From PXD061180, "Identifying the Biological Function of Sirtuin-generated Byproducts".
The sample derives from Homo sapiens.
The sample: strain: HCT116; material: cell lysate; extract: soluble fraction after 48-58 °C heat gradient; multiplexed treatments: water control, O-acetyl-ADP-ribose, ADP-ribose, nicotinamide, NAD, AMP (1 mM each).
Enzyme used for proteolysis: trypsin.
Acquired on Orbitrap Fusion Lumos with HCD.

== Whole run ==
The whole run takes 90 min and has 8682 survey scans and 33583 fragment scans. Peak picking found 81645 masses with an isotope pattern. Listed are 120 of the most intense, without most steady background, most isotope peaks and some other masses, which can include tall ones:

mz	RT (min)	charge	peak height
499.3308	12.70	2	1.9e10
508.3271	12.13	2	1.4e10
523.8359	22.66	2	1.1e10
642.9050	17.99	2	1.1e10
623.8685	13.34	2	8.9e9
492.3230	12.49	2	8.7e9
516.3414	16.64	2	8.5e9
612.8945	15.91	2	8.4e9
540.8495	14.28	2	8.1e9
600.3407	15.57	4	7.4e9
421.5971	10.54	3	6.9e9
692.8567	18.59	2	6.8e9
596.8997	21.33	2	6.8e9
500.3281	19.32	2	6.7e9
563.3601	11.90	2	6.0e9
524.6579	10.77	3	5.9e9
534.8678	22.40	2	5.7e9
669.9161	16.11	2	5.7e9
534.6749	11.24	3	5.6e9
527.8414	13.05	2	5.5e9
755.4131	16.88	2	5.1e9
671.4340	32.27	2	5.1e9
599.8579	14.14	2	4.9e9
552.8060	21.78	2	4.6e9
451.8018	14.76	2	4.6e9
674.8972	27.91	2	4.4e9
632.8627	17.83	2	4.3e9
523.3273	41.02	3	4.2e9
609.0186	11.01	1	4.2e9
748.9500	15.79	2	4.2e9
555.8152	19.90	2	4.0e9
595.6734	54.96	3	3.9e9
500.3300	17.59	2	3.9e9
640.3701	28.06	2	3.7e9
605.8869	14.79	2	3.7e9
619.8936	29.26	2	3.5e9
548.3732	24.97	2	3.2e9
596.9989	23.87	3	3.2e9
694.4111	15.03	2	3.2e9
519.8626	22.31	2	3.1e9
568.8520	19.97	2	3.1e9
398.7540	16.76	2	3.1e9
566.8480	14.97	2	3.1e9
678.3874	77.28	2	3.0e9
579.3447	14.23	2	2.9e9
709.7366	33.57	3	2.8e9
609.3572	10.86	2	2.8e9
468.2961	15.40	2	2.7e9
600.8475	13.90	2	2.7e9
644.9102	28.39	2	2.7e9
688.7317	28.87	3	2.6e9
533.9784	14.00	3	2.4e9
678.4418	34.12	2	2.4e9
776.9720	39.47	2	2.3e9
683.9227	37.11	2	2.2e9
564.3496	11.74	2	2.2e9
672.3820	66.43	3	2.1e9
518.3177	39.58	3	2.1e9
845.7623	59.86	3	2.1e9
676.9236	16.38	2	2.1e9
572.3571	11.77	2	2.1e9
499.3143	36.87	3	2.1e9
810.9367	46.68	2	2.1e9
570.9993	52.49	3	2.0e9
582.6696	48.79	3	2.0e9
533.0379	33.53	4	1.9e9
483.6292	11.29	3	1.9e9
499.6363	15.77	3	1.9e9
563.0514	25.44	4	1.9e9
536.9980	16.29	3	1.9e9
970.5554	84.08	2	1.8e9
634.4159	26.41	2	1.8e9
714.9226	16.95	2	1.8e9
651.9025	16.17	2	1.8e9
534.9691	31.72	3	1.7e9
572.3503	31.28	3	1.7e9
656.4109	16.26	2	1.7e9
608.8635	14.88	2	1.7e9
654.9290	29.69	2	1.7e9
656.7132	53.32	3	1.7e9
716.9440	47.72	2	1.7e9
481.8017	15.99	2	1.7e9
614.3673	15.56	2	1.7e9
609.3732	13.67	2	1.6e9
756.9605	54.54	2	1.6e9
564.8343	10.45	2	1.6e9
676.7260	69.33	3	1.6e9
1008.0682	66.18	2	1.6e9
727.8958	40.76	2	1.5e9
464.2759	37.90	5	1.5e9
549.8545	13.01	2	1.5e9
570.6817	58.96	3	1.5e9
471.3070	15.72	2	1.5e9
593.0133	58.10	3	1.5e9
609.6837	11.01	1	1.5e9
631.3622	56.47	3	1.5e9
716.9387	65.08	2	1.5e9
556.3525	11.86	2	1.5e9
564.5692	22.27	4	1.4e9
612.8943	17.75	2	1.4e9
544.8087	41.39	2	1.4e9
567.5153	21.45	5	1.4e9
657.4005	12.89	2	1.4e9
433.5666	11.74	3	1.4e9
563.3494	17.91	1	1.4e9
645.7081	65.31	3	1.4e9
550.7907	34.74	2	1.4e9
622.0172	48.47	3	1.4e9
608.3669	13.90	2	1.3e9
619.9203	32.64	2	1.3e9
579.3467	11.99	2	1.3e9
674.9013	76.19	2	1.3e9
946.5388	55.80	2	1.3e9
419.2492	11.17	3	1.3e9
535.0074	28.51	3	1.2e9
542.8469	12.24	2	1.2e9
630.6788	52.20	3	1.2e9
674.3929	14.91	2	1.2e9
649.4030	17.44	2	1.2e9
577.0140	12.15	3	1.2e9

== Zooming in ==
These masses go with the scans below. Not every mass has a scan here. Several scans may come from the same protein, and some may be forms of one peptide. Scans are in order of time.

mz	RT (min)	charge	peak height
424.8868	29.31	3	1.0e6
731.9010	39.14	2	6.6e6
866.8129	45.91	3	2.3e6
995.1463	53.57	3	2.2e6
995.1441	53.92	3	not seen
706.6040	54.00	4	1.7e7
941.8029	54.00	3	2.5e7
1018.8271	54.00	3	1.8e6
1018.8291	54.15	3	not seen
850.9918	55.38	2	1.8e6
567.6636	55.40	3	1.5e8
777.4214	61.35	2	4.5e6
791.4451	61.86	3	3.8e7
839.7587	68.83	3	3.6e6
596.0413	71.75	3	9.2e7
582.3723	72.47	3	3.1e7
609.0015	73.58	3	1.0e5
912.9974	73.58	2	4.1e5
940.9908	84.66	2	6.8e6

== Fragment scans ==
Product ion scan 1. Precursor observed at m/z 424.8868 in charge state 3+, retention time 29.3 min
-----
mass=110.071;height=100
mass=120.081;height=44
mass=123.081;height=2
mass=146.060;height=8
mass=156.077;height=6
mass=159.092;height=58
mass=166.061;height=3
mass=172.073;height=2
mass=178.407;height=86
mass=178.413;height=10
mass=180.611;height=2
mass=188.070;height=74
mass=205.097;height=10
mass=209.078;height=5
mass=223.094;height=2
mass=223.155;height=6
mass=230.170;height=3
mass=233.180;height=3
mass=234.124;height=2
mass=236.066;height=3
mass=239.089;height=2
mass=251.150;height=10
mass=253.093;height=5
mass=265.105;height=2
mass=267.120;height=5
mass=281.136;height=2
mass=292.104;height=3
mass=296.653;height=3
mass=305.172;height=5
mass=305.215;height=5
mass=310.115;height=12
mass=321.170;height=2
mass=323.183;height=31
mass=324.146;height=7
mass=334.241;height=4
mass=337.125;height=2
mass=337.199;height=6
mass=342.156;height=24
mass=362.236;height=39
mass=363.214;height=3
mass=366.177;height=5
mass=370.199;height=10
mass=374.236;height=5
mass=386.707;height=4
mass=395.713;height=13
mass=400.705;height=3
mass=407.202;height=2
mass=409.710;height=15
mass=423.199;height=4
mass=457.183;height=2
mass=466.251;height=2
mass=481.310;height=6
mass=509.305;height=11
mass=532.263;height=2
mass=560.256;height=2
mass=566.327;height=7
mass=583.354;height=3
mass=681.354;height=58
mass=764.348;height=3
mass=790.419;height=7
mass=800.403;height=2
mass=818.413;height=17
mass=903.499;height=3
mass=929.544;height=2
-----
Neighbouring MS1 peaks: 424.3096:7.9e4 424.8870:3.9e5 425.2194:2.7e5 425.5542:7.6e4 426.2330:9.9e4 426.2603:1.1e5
Ion assignments: 205.097 is y1 +W, 342.156 is y2 +H, 296.653 is y4²⁺ +HI, 764.348 is y6 +GD, 362.236 is b1 +[+304.2071]-G, 509.305 is b2 +F, 566.327 is b3 +G, 681.354 is b4 +D, 818.413 is b5 +H, 409.710 is b5²⁺, 466.251 is b6²⁺ +I, 324.146 is y2-H2O, 800.403 is b5-H2O, 400.705 is b5-H2O²⁺, 334.241 is a1, 481.310 is a2, 790.419 is a5, 223.155 is int(HI-CO), 251.150 is int(HI), 253.093 is int(DH), 310.115 is int(GDH), 366.177 is int(DHI), 423.199 is int(GDHI), 457.183 is int(FGDH), 110.071 is imm(H), 120.081 is imm(F), 159.092 is imm(W), 305.215 is whole tag
Top hit: [+304.2071]-GFGDHIHW (99%)
Protein: Thioredoxin domain-containing protein 12 (TXNDC12, O95881)

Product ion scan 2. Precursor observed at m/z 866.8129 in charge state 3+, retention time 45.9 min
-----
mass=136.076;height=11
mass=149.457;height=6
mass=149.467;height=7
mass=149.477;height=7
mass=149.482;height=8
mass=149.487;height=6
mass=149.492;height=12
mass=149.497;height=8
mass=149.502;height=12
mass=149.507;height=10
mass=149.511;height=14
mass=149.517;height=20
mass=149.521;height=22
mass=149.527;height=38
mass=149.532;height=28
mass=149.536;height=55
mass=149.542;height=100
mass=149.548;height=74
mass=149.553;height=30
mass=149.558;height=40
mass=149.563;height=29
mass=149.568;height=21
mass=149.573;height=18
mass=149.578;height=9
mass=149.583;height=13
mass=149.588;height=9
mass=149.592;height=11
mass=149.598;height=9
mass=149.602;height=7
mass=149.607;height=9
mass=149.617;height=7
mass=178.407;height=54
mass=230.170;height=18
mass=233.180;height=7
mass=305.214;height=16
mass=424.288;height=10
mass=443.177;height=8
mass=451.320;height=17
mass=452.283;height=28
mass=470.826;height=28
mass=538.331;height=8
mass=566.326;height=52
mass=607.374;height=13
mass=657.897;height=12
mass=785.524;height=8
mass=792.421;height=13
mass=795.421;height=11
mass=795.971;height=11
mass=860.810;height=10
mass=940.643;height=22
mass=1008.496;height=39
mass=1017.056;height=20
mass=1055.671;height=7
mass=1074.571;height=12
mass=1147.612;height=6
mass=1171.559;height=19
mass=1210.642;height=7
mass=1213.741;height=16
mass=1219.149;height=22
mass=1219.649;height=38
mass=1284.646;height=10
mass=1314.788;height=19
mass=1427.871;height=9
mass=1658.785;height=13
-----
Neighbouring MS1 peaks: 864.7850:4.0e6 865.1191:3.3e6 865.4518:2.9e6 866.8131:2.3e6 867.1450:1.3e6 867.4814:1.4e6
Ion assignments: 451.320 is y1 +K[+304.2071], 940.643 is y3 +GK[+304.2071], 470.826 is y3²⁺, 1055.671 is y4 +D, 1213.741 is y6 +GT, 607.374 is y6²⁺, 1314.788 is y7 +T, 657.897 is y7²⁺, 1427.871 is y8 +L, 795.971 is y9²⁺ +Y, 1017.056 is y13²⁺, 452.283 is b1 +[+304.2071]-F, 566.326 is b2 +N, 792.421 is b4 +PE, 1008.496 is b6 +TD, 1171.559 is b7 +Y, 1284.646 is b8 +L, 1658.785 is b12, 424.288 is a1, 538.331 is a2, 860.810 is precursor-H2O³⁺, 443.177 is int(PETD), 136.076 is imm(Y), 305.214 is whole tag
Top hit: [+304.2071]-FNPETDYLTGTDGK[+304.2071]K[+304.2071] (99%)
Protein: Aconitate hydratase, mitochondrial (ACO2, Q99798)

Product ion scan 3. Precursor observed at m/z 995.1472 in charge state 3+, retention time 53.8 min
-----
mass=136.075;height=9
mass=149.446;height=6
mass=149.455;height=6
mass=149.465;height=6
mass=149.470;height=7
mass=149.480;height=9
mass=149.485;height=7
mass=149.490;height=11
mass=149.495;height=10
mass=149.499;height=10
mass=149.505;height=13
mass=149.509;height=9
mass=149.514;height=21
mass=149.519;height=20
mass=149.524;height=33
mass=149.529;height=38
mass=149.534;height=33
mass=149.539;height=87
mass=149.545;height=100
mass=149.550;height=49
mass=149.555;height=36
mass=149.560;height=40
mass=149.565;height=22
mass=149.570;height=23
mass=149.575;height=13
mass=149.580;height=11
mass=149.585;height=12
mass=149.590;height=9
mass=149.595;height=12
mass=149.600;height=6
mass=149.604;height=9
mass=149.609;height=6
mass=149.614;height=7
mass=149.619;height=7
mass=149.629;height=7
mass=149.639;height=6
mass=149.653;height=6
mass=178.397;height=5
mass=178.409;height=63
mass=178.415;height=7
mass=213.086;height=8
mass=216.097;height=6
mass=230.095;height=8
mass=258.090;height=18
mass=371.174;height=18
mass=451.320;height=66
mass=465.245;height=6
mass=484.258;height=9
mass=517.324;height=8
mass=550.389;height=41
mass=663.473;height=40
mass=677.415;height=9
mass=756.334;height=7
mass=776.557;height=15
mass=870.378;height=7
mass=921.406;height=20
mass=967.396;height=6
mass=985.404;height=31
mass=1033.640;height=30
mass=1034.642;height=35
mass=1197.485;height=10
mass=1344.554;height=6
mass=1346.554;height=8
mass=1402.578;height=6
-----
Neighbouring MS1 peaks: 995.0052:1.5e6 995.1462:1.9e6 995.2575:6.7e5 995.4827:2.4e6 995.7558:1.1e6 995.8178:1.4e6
Ion assignments: 451.320 is y1 +K[+304.2071], 550.389 is y2 +V, 663.473 is y3 +L, 776.557 is y4 +I, 1033.640 is y6 +PC[+57.0215], 517.324 is y6²⁺, 465.245 is b1 +[+304.2071]-C[+57.0215], 756.334 is b4 +SGM[+15.9949], 870.378 is b5 +N, 985.404 is b6 +D, 1197.485 is b8 +PD, 1344.554 is b9 +F, 921.406 is b6-CH4SO, 967.396 is b6-H2O, 371.174 is int(PC[+57.0215]I), 484.258 is int(PC[+57.0215]IL), 136.075 is imm(Y), 1034.642 is y6+i
Top hit: [+304.2071]-C[+57.0215]SGM[+15.9949]NDPDFGYSQGNPC[+57.0215]ILVK[+304.2071] (99%)
Protein: Sodium/potassium-transporting ATPase subunit beta-3 (ATP1B3, P54709)

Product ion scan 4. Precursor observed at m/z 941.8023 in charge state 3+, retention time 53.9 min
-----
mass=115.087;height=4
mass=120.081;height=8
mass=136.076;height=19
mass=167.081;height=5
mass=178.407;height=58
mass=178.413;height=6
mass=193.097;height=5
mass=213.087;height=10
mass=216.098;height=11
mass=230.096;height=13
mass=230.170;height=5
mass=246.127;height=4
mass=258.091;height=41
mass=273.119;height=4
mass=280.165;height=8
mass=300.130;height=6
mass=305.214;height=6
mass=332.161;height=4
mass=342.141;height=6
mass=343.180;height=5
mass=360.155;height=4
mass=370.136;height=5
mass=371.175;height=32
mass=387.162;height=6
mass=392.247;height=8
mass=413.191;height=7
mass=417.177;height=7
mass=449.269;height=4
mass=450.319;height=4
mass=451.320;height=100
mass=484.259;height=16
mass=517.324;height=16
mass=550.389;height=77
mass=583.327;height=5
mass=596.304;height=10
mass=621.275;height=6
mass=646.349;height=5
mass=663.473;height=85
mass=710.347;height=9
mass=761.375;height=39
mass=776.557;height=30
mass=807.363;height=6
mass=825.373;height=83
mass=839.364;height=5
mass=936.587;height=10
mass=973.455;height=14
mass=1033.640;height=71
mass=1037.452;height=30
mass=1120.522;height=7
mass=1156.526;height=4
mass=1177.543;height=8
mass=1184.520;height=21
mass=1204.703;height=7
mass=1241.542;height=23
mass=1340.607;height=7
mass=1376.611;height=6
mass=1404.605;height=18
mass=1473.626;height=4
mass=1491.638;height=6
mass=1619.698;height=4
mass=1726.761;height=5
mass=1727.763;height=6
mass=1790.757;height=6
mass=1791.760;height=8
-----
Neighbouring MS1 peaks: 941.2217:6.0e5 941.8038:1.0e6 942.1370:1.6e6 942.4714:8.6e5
Compared with scan 3, the neutral mass is about 160.03 Da lighter. The peaks in common include scan 3's y1, y2, y3, y4, y6 and y6²⁺. Moved by the same mass: that scan's b4 to 596.304 (b3 here), b5 to 710.347 (b4 here), b6 to 825.373 (b5 here), b8 to 1037.452 (b7 here), b9 to 1184.520 (b8 here).
Ion assignments: 451.320 is y1 +K[+304.2071], 550.389 is y2 +V, 663.473 is y3 +L, 776.557 is y4 +I, 936.587 is y5 +C[+57.0215], 1033.640 is y6 +P, 517.324 is y6²⁺, 1204.703 is y8 +GN, 392.247 is b1 +[+304.2071]-S, 449.269 is b2 +G, 596.304 is b3 +M[+15.9949], 710.347 is b4 +N, 825.373 is b5 +D, 1037.452 is b7 +PD, 1184.520 is b8 +F, 1241.542 is b9 +G, 1404.605 is b10 +Y, 1491.638 is b11 +S, 1619.698 is b12 +Q, 1790.757 is b14 +GN, 646.349 is b4-CH4SO, 761.375 is b5-CH4SO, 807.363 is b5-H2O, 973.455 is b7-CH4SO, 1120.522 is b8-CH4SO, 1177.543 is b9-CH4SO, 1340.607 is b10-CH4SO, 1473.626 is b11-H2O, 1726.761 is b14-CH4SO, 1156.526 is a8, 1376.611 is a10, 213.087 is int(DP), 216.098 is int(SQ), 230.096 is int(PC[+57.0215]-CO), 258.091 is int(PC[+57.0215]), 273.119 is int(SQG), 300.130 is int(QGN), 360.155 is int(PDF), 371.175 is int(PC[+57.0215]I), 387.162 is int(SQGN), 417.177 is int(PDFG), 484.259 is int(PC[+57.0215]IL), 583.327 is int(PC[+57.0215]ILV), 120.081 is imm(F), 136.076 is imm(Y), 305.214 is whole tag, 1727.763 is b14-CH4SO+i, 1791.760 is b14+i
Top hit: [+304.2071]-SGM[+15.9949]NDPDFGYSQGNPC[+57.0215]ILVK[+304.2071] (99%)
Protein: Sodium/potassium-transporting ATPase subunit beta-3 (ATP1B3, P54709)

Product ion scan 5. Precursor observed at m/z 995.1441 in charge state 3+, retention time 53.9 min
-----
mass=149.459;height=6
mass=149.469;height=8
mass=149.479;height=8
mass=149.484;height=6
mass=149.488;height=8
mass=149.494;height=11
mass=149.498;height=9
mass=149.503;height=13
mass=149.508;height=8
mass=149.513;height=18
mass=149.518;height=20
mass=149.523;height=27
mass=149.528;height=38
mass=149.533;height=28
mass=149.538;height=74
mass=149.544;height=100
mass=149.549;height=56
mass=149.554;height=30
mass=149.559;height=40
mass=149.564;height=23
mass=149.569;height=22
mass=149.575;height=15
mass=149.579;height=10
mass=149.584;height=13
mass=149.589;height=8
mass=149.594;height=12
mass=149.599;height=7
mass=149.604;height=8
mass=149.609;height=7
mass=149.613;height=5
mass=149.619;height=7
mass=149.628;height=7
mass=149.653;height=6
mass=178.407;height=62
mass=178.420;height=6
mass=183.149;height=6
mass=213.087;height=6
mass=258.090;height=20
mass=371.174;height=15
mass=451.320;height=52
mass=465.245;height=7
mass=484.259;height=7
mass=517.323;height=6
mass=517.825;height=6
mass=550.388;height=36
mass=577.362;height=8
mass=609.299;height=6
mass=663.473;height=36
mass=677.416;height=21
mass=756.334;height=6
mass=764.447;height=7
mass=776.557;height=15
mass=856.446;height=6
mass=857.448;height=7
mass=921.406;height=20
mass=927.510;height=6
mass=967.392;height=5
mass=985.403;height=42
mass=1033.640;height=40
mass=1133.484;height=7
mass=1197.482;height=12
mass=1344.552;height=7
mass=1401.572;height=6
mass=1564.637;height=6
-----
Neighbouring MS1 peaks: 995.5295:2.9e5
The same precursor as scan 3 and at about the same time. Recurring here: that scan's b8, b9, y1, y2, y3, y4, y6 and y6²⁺.
Ion assignments: 451.320 is y1 +K[+304.2071], 550.388 is y2 +V, 663.473 is y3 +L, 776.557 is y4 +I, 1033.640 is y6 +PC[+57.0215], 517.323 is y6²⁺, 465.245 is b1 +[+304.2071]-C[+57.0215], 609.299 is b3 +SG, 756.334 is b4 +M[+15.9949], 985.403 is b6 +ND, 1197.482 is b8 +PD, 1344.552 is b9 +F, 1401.572 is b10 +G, 1564.637 is b11 +Y, 921.406 is b6-CH4SO, 967.392 is b6-H2O, 1133.484 is b8-CH4SO, 371.174 is int(PC[+57.0215]I), 484.259 is int(PC[+57.0215]IL), 517.825 is y6²⁺+i
Top hit: [+304.2071]-C[+57.0215]SGM[+15.9949]NDPDFGYSQGNPC[+57.0215]ILVK[+304.2071] (99%)
Protein: Sodium/potassium-transporting ATPase subunit beta-3 (ATP1B3, P54709)

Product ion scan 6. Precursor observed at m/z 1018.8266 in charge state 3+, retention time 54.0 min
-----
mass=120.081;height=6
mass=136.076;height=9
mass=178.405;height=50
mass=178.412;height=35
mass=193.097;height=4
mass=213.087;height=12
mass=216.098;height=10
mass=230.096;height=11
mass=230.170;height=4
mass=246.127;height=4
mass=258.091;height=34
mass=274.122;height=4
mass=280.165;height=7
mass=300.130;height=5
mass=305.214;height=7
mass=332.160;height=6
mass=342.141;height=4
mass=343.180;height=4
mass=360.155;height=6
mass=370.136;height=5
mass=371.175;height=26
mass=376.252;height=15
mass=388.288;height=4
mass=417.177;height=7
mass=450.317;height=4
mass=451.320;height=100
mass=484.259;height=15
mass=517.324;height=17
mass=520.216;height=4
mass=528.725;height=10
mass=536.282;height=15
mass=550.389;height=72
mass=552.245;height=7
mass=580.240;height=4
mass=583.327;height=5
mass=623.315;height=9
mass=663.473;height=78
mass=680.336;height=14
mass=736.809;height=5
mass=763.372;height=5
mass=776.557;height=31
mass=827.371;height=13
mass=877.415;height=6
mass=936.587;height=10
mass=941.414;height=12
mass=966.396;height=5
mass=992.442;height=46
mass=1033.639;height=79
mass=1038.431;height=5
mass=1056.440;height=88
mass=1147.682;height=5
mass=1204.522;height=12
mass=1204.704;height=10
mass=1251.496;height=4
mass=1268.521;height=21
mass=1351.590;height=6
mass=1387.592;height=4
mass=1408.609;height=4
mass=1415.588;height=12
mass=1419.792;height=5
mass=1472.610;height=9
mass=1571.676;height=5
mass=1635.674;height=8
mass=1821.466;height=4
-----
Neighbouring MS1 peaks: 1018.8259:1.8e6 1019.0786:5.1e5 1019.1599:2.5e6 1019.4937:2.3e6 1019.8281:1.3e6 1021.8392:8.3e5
Relative to scan 3, this peptide measures about 71.04 Da heavier. Recurring here: that scan's y1, y2, y3, y4, y6 and y6²⁺. Shifted by that mass: scan 3's b1 to 536.282 (b2 here), b4 to 827.371 (b5 here), b5 to 941.414 (b6 here), b6 to 1056.440 (b7 here), b8 to 1268.521 (b9 here).
Ion assignments: 451.320 is y1 +K[+304.2071], 550.389 is y2 +V, 663.473 is y3 +L, 776.557 is y4 +I, 936.587 is y5 +C[+57.0215], 1033.639 is y6 +P, 517.324 is y6²⁺, 1147.682 is y7 +N, 1204.704 is y8 +G, 1419.792 is y10 +SQ, 376.252 is b1 +[+304.2071]-A, 536.282 is b2 +C[+57.0215], 623.315 is b3 +S, 680.336 is b4 +G, 827.371 is b5 +M[+15.9949], 941.414 is b6 +N, 1056.440 is b7 +D, 1268.521 is b9 +PD, 1415.588 is b10 +F, 1472.610 is b11 +G, 1635.674 is b12 +Y, 763.372 is b5-CH4SO, 877.415 is b6-CH4SO, 992.442 is b7-CH4SO, 1038.431 is b7-H2O, 1204.522 is b9-CH4SO, 1251.496 is b9-NH3, 1351.590 is b10-CH4SO, 1408.609 is b11-CH4SO, 1571.676 is b12-CH4SO, 1387.592 is a10, 213.087 is int(DP), 216.098 is int(SQ), 230.096 is int(PC[+57.0215]-CO), 246.127 is int(C[+57.0215]I-CO), 258.091 is int(PC[+57.0215]), 274.122 is int(C[+57.0215]I), 300.130 is int(QGN), 360.155 is int(PDF), 371.175 is int(PC[+57.0215]I), 417.177 is int(PDFG), 484.259 is int(PC[+57.0215]IL), 580.240 is int(PDFGY), 583.327 is int(PC[+57.0215]ILV), 120.081 is imm(F), 136.076 is imm(Y), 305.214 is whole tag
Top hit: [+304.2071]-AC[+57.0215]SGM[+15.9949]NDPDFGYSQGNPC[+57.0215]ILVK[+304.2071] (99%)
Protein: Sodium/potassium-transporting ATPase subunit beta-3 (ATP1B3, P54709)

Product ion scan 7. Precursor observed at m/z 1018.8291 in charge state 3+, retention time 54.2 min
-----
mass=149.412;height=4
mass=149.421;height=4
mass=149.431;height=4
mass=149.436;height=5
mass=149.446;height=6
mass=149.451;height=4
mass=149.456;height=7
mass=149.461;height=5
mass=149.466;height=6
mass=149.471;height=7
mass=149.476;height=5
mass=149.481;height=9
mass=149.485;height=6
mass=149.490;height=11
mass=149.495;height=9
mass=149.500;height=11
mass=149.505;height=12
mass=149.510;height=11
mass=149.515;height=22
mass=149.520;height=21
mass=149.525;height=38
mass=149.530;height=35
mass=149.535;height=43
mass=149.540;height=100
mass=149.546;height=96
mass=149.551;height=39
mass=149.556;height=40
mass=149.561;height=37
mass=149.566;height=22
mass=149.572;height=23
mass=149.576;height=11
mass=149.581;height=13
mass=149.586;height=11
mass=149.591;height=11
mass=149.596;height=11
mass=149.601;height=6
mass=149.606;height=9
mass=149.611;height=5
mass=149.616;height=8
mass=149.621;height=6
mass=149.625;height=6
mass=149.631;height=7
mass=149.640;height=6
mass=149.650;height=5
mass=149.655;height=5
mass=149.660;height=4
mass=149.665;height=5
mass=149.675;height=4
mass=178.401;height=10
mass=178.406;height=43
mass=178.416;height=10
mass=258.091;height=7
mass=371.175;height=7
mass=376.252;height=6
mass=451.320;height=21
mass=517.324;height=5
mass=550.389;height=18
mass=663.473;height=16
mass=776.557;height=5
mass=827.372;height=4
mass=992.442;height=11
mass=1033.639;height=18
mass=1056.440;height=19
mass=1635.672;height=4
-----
Same precursor as scan 6 and at about the same time. Recurring here: scan 6's b7, b12, y1, y2, y3, y4, y6 and y6²⁺.
Ion assignments: 451.320 is y1 +K[+304.2071], 550.389 is y2 +V, 663.473 is y3 +L, 776.557 is y4 +I, 1033.639 is y6 +PC[+57.0215], 517.324 is y6²⁺, 376.252 is b1 +[+304.2071]-A, 827.372 is b5, 1056.440 is b7 +ND, 1635.672 is b12, 992.442 is b7-CH4SO
Top hit: [+304.2071]-AC[+57.0215]SGM[+15.9949]NDPDFGYSQGNPC[+57.0215]ILVK[+304.2071] (90%)
Protein: Sodium/potassium-transporting ATPase subunit beta-3 (ATP1B3, P54709)

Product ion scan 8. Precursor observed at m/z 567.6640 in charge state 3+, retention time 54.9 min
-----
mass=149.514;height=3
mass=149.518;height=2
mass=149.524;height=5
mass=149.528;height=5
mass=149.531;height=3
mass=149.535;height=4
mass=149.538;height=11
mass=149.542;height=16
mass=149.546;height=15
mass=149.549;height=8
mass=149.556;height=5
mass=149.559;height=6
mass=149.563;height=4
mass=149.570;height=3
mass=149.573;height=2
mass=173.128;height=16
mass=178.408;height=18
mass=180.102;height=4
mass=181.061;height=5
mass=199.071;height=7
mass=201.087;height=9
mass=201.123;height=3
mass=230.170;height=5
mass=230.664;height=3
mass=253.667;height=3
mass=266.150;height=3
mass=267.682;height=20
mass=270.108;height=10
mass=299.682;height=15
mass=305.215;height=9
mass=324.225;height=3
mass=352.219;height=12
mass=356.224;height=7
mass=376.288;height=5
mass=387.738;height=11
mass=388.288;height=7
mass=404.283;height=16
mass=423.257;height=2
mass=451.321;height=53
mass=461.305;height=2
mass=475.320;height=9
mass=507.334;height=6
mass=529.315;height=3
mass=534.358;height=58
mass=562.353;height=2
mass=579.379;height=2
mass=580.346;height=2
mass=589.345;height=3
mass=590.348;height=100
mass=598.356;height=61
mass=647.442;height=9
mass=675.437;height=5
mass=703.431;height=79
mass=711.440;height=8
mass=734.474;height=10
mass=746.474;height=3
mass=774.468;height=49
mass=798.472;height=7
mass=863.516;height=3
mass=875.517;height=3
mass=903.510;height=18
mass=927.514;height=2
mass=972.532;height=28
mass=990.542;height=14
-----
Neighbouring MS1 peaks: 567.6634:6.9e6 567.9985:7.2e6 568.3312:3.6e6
Ion assignments: 451.321 is y1 +K[+304.2071], 598.356 is y2 +M[+15.9949], 299.682 is y2²⁺, 711.440 is y3 +I, 356.224 is y3²⁺, 798.472 is y4 +S, 927.514 is y5 +E, 404.283 is b1 +[+304.2071]-V, 475.320 is b2 +A, 590.348 is b3 +D, 703.431 is b4 +L, 774.468 is b5 +A, 903.510 is b6 +E, 990.542 is b7 +S, 534.358 is y2-CH4SO, 580.346 is y2-H2O, 267.682 is y2-CH4SO²⁺, 647.442 is y3-CH4SO, 324.225 is y3-CH4SO²⁺, 734.474 is y4-CH4SO, 863.516 is y5-CH4SO, 972.532 is b7-H2O, 376.288 is a1, 562.353 is a3, 675.437 is a4, 746.474 is a5, 875.517 is a6, 173.128 is int(SI-CO), 201.087 is int(AE), 201.123 is int(SI), 305.215 is whole tag
Top hit: [+304.2071]-VADLAESIM[+15.9949]K[+304.2071] (99%)
Protein: L-lactate dehydrogenase A chain (LDHA, P00338)

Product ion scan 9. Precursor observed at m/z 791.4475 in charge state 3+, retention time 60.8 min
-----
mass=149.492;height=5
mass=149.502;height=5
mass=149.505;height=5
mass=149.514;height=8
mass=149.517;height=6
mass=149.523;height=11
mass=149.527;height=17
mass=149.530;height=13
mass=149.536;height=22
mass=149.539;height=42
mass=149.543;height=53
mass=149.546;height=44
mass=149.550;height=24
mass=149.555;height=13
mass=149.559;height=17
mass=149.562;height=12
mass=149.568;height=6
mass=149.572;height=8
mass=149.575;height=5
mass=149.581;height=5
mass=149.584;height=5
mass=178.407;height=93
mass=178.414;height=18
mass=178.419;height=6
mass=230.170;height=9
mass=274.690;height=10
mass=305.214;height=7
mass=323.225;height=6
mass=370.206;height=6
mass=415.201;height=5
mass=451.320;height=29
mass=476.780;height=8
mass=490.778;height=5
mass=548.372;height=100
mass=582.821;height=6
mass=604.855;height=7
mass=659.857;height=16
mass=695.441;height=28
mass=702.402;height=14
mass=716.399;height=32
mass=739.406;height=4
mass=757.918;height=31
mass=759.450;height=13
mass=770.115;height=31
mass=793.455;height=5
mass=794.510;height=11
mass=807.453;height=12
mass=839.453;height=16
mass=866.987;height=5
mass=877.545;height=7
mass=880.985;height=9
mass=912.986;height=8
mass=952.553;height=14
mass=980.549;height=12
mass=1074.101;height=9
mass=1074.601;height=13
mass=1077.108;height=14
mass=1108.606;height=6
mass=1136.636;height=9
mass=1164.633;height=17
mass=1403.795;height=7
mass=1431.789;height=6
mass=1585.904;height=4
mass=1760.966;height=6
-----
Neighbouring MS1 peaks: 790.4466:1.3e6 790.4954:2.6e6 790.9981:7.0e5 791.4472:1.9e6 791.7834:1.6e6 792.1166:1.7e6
Ion assignments: 451.320 is y1 +K[+304.2071], 548.372 is y2 +P, 274.690 is y2²⁺, 695.441 is y3 +F, 794.510 is y4 +V, 604.855 is y8²⁺, 739.406 is b3 +[+304.2071]-YRD, 370.206 is b3²⁺, 980.549 is b5 +QI, 490.778 is b5²⁺, 1164.633 is b7 +PS, 582.821 is b7²⁺, 659.857 is b9²⁺ +PG, 1431.789 is b10 +L, 716.399 is b10²⁺, 839.453 is b12²⁺ +M[+15.9949]V, 912.986 is b13²⁺ +F, 877.545 is y5-CH4SO, 1760.966 is b13-CH4SO, 952.553 is a5, 1136.636 is a7, 1403.795 is a10, 770.115 is precursor-CH4SO³⁺, 415.201 is int(PGLM[+15.9949]), 305.214 is whole tag
Top hit: [+304.2071]-YRDQIPSPGLM[+15.9949]VFPK[+304.2071] (99%)
Protein: Sodium/potassium-transporting ATPase subunit beta-3 (ATP1B3, P54709)

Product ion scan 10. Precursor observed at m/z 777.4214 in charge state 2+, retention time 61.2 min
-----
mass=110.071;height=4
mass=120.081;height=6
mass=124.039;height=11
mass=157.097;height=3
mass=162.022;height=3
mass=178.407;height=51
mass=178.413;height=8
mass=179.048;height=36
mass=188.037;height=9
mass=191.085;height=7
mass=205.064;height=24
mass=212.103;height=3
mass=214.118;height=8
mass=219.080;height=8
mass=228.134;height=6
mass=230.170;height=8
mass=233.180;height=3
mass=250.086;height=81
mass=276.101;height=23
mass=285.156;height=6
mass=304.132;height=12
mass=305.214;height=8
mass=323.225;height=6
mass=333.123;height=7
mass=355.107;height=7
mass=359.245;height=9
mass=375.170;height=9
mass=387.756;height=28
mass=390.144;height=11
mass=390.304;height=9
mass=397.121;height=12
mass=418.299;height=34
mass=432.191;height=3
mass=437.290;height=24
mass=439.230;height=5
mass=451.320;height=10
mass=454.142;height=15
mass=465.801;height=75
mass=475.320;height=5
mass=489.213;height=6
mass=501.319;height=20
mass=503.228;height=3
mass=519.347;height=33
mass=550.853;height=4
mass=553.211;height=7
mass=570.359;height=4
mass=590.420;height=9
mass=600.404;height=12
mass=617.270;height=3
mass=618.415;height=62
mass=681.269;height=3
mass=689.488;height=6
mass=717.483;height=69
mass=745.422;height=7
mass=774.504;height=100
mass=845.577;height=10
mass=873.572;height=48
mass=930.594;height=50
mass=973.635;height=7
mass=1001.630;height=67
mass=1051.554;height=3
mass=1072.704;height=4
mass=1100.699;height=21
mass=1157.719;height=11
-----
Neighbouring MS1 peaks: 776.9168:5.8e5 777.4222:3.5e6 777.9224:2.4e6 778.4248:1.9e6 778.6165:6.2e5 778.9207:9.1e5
Ion assignments: 179.048 is y1 +C[+57.0215], 250.086 is y2 +A, 397.121 is y3 +M[+15.9949], 454.142 is y4 +G, 553.211 is y5 +V, 681.269 is y7 +GA, 418.299 is b1 +[+304.2071]-I, 519.347 is b2 +T, 618.415 is b3 +V, 717.483 is b4 +V, 774.504 is b5 +G, 873.572 is b6 +V, 930.594 is b7 +G, 1001.630 is b8 +A, 1100.699 is b9 +V, 1157.719 is b10 +G, 333.123 is y3-CH4SO, 390.144 is y4-CH4SO, 489.213 is y5-CH4SO, 617.270 is y7-CH4SO, 600.404 is b3-H2O, 390.304 is a1, 590.420 is a3, 689.488 is a4, 845.577 is a6, 973.635 is a8, 1072.704 is a9, 745.422 is precursor-CH4SO²⁺, 157.097 is int(VG), 191.085 is int(M[+15.9949]A-CO), 205.064 is int(GM[+15.9949]), 214.118 is int(GVG), 219.080 is int(M[+15.9949]A), 228.134 is int(VGA), 276.101 is int(GM[+15.9949]A), 285.156 is int(GVGA), 304.132 is int(VGM[+15.9949]), 375.170 is int(AVGM[+15.9949]), 305.214 is whole tag
Top hit: [+304.2071]-ITVVGVGAVGM[+15.9949]AC[+57.0215] (99%)
Protein: L-lactate dehydrogenase A chain (LDHA, P00338)

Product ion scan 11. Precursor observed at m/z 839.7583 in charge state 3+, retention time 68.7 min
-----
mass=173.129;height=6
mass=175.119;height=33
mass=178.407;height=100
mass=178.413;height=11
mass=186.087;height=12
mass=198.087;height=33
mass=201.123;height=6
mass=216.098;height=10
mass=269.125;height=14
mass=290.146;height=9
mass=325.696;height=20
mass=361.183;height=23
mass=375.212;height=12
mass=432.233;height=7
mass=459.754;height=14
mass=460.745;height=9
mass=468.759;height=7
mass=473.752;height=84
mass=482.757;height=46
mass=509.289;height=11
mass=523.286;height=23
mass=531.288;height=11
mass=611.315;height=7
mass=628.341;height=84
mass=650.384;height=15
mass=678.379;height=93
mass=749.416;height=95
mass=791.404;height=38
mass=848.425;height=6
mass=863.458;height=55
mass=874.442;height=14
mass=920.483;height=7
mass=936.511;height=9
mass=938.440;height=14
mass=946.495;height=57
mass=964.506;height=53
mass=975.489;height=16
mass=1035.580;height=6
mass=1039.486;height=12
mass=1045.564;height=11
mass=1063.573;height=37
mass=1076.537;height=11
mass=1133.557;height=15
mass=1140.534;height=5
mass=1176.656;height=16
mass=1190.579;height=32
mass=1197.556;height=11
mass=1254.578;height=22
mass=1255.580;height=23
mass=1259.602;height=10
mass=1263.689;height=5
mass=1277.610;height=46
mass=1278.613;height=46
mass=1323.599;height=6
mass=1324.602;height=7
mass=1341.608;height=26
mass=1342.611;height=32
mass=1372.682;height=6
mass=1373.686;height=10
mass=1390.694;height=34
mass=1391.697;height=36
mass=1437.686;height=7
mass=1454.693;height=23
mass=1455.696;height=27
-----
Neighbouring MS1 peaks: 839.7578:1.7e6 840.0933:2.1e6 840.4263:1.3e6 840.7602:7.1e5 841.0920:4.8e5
Ion assignments: -
Top hit: no reliable match

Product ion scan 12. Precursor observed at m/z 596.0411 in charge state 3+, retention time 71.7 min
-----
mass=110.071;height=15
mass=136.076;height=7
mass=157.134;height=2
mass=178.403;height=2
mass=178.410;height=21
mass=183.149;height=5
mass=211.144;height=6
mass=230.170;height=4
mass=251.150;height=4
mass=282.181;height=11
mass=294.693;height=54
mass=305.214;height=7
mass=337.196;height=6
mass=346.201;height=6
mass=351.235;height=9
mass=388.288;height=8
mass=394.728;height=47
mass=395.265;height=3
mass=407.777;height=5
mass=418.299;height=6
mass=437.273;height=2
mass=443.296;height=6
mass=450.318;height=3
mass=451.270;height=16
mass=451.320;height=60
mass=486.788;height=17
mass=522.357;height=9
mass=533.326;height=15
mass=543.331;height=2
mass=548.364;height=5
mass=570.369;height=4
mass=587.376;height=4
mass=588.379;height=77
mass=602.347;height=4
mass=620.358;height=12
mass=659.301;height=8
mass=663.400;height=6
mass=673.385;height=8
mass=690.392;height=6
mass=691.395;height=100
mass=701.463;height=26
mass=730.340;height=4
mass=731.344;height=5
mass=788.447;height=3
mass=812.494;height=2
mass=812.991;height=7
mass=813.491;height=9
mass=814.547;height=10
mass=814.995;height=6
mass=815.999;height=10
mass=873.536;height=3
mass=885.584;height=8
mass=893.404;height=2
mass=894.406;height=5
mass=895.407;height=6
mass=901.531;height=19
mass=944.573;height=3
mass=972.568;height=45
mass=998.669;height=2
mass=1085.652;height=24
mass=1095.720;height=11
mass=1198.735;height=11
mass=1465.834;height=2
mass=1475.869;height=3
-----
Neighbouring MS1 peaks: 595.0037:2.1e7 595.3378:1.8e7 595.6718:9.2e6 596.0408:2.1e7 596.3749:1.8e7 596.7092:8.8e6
Ion assignments: 451.320 is y1 +K[+304.2071], 588.379 is y2 +H, 294.693 is y2²⁺, 701.463 is y3 +L, 351.235 is y3²⁺, 814.547 is y4 +L, 407.777 is y4²⁺, 885.584 is y5 +A, 443.296 is y5²⁺, 998.669 is y6 +L, 1095.720 is y7 +P, 548.364 is y7²⁺, 418.299 is b1 +[+304.2071]-I, 533.326 is b2 +D, 620.358 is b3 +S, 691.395 is b4 +A, 788.447 is b5 +P, 901.531 is b6 +L, 972.568 is b7 +A, 1085.652 is b8 +L, 1198.735 is b9 +L, 570.369 is y2-H2O, 602.347 is b3-H2O, 673.385 is b4-H2O, 663.400 is a4, 873.536 is a6, 944.573 is a7, 183.149 is int(PL-CO), 211.144 is int(PL), 251.150 is int(LH), 282.181 is int(APL), 395.265 is int(PLAL), 110.071 is imm(H), 305.214 is whole tag
Top hit: [+304.2071]-IDSAPLALLHK[+304.2071] (99%)
Protein: Serine/threonine-protein kinase Chk1 (CHEK1, O14757)

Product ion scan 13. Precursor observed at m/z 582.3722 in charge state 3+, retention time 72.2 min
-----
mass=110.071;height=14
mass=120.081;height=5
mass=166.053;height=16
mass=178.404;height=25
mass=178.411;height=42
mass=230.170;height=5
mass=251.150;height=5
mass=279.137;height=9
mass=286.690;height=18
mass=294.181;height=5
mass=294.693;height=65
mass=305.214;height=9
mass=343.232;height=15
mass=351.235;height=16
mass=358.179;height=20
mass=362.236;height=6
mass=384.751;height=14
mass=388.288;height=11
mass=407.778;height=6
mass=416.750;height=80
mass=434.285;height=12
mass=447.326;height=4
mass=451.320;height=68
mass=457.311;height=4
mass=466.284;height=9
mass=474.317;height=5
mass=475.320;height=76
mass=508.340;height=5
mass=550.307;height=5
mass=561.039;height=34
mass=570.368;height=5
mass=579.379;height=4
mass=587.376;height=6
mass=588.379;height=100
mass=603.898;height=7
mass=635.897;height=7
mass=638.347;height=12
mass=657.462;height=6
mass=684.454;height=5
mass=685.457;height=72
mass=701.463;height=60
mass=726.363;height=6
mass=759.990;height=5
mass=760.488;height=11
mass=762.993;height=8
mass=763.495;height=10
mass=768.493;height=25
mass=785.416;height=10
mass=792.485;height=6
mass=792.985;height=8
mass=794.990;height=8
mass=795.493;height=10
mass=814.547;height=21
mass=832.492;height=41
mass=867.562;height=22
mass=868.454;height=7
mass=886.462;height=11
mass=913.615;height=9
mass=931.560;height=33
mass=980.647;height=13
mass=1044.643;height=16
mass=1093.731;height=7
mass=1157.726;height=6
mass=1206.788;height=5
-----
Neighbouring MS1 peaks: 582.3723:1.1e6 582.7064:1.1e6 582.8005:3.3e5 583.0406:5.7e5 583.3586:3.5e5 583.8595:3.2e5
Ion assignments: 451.320 is y1 +K[+304.2071], 588.379 is y2 +H, 294.693 is y2²⁺, 701.463 is y3 +I, 351.235 is y3²⁺, 814.547 is y4 +I, 407.778 is y4²⁺, 913.615 is y5 +V, 457.311 is y5²⁺, 587.376 is y7²⁺ +LM[+15.9949], 635.897 is y8²⁺ +P, 362.236 is b1 +[+304.2071]-G, 475.320 is b2 +L, 685.457 is b4 +PL, 832.492 is b5 +M[+15.9949], 931.560 is b6 +V, 1044.643 is b7 +I, 1157.726 is b8 +I, 570.368 is y2-H2O, 1206.788 is y8-CH4SO, 603.898 is y8-CH4SO²⁺, 768.493 is b5-CH4SO, 867.562 is b6-CH4SO, 980.647 is b7-CH4SO, 1093.731 is b8-CH4SO, 447.326 is a2, 657.462 is a4, 561.039 is precursor-CH4SO³⁺, 251.150 is int(IH), 358.179 is int(PLM[+15.9949]), 110.071 is imm(H), 305.214 is whole tag
Top hit: [+304.2071]-GLPLM[+15.9949]VIIHK[+304.2071] (99%)
Protein: Thioredoxin domain-containing protein 12 (TXNDC12, O95881)

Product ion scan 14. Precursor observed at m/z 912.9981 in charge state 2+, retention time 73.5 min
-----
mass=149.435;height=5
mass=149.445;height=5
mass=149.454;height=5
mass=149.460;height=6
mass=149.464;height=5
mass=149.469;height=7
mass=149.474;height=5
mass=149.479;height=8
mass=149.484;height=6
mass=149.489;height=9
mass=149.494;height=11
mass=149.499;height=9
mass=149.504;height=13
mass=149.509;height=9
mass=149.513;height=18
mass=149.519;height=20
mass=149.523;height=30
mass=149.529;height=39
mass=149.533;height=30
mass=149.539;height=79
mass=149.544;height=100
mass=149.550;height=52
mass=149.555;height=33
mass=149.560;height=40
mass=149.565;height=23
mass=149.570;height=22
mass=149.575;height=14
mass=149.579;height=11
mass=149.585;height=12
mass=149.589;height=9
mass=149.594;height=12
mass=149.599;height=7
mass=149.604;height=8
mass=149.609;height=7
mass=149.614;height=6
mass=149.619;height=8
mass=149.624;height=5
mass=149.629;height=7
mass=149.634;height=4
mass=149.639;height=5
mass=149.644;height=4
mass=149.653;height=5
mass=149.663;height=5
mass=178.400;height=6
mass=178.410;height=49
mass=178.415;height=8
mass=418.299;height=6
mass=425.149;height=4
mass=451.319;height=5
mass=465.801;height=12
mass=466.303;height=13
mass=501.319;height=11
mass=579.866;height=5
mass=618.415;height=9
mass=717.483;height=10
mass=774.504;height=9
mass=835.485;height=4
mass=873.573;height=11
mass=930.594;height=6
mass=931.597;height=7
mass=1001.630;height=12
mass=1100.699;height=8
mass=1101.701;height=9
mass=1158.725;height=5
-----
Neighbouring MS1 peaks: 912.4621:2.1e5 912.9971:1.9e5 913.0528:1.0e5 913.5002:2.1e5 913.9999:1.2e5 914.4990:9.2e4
Against scan 10, the neutral mass is about 271.15 Da heavier. Shared peaks include scan 10's b1, b3, b4, b5, b6, b7, b8 and b9.
Ion assignments: 418.299 is b1 +[+304.2071]-I, 618.415 is b3 +TV, 717.483 is b4 +V, 774.504 is b5 +G, 873.573 is b6 +V, 930.594 is b7 +G, 1001.630 is b8 +A, 1100.699 is b9 +V, 1101.701 is b9+i
Top hit: [+304.2071]-ITVVGVGAVGM[+15.9949]AC[+57.0215]AIS (85%); or another sequence or form (15%)
Protein: L-lactate dehydrogenase A chain (LDHA, P00338)

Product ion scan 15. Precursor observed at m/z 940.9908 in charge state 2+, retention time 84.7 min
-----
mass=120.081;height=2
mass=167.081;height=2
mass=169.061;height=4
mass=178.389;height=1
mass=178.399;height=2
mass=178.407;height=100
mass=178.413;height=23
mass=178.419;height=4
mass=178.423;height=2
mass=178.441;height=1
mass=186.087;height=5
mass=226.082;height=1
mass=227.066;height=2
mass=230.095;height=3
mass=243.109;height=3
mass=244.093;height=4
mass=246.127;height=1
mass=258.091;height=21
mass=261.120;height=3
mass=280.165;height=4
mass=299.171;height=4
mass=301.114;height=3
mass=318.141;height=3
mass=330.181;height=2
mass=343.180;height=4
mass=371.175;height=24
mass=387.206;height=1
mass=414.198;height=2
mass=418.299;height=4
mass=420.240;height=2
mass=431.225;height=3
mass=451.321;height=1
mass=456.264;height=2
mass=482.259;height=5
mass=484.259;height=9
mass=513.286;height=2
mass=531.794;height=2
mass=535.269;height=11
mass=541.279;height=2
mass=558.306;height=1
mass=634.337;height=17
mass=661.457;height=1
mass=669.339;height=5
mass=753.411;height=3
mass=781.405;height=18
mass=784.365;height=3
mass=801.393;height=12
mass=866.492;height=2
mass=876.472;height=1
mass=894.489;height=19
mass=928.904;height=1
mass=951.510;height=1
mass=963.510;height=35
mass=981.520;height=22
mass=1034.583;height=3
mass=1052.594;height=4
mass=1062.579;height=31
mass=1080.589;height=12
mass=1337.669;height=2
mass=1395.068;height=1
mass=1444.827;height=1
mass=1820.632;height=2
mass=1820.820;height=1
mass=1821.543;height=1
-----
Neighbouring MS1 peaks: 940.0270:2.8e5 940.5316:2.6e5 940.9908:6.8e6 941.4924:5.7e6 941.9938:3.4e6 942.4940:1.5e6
Ion assignments: 261.120 is y2 +QN, 318.141 is y3 +G, 431.225 is y4 +L, 801.393 is y7 +PC[+57.0215]I, 420.240 is b1 +[+304.2071]-D, 535.269 is b2 +D, 634.337 is b3 +V, 781.405 is b4 +F, 894.489 is b5 +L, 981.520 is b6 +S, 1080.589 is b7 +V, 1337.669 is b9 +PC[+57.0215], 243.109 is y2-H2O, 244.093 is y2-NH3, 301.114 is y3-NH3, 414.198 is y4-NH3, 784.365 is y7-NH3, 876.472 is b5-H2O, 963.510 is b6-H2O, 1062.579 is b7-H2O, 753.411 is a4, 866.492 is a5, 1052.594 is a7, 186.087 is int(GQ), 230.095 is int(PC[+57.0215]-CO), 258.091 is int(PC[+57.0215]), 299.171 is int(LGQ), 371.175 is int(PC[+57.0215]I), 387.206 is int(C[+57.0215]IL), 484.259 is int(PC[+57.0215]IL), 541.279 is int(PC[+57.0215]ILG), 669.339 is int(PC[+57.0215]ILGQ), 120.081 is imm(F)
Top hit: [+304.2071]-DDVFLSVPC[+57.0215]ILGQN (99%)
Protein: L-lactate dehydrogenase A chain (LDHA, P00338)

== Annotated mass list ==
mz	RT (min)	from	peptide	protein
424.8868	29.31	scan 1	[+304.2071]-GFGDHIHW	TXNDC12
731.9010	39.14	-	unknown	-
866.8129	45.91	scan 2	[+304.2071]-FNPETDYLTGTDGK[+304.2071]K[+304.2071]	ACO2
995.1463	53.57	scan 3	[+304.2071]-C[+57.0215]SGM[+15.9949]NDPDFGYSQGNPC[+57.0215]ILVK[+304.2071]	ATP1B3
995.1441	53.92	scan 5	[+304.2071]-C[+57.0215]SGM[+15.9949]NDPDFGYSQGNPC[+57.0215]ILVK[+304.2071]	ATP1B3
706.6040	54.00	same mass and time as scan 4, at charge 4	[+304.2071]-SGM[+15.9949]NDPDFGYSQGNPC[+57.0215]ILVK[+304.2071]	ATP1B3
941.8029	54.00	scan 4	[+304.2071]-SGM[+15.9949]NDPDFGYSQGNPC[+57.0215]ILVK[+304.2071]	ATP1B3
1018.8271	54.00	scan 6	[+304.2071]-AC[+57.0215]SGM[+15.9949]NDPDFGYSQGNPC[+57.0215]ILVK[+304.2071]	ATP1B3
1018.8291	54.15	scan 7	[+304.2071]-AC[+57.0215]SGM[+15.9949]NDPDFGYSQGNPC[+57.0215]ILVK[+304.2071]	ATP1B3
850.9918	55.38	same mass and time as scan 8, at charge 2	[+304.2071]-VADLAESIM[+15.9949]K[+304.2071]	LDHA
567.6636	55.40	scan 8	[+304.2071]-VADLAESIM[+15.9949]K[+304.2071]	LDHA
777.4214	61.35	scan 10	[+304.2071]-ITVVGVGAVGM[+15.9949]AC[+57.0215]	LDHA
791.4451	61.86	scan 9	[+304.2071]-YRDQIPSPGLM[+15.9949]VFPK[+304.2071]	ATP1B3
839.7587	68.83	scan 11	unknown	-
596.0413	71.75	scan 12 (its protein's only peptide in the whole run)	[+304.2071]-IDSAPLALLHK[+304.2071]	CHEK1 (rests on one peptide)
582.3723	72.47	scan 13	[+304.2071]-GLPLM[+15.9949]VIIHK[+304.2071]	TXNDC12
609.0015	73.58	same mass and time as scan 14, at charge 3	[+304.2071]-ITVVGVGAVGM[+15.9949]AC[+57.0215]AIS	LDHA
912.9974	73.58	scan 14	[+304.2071]-ITVVGVGAVGM[+15.9949]AC[+57.0215]AIS	LDHA
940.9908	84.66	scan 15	[+304.2071]-DDVFLSVPC[+57.0215]ILGQN	LDHA

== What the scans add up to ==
- Scans 1 and 13: 2 peptides of Thioredoxin domain-containing protein 12 (TXNDC12, O95881). These scans cover residues 33-40 and 54-63 of its 172 residues.
- Scans 3, 4, 5, 6, 7 and 9: 4 peptides of Sodium/potassium-transporting ATPase subunit beta-3 (ATP1B3, P54709). These scans cover residues 72-86 and 153-174 of its 279 residues.
- Scans 8, 10, 14 and 15: 4 peptides of L-lactate dehydrogenase A chain (LDHA, P00338). These scans cover residues 23-38, 256-265 and 285-298 of its 332 residues.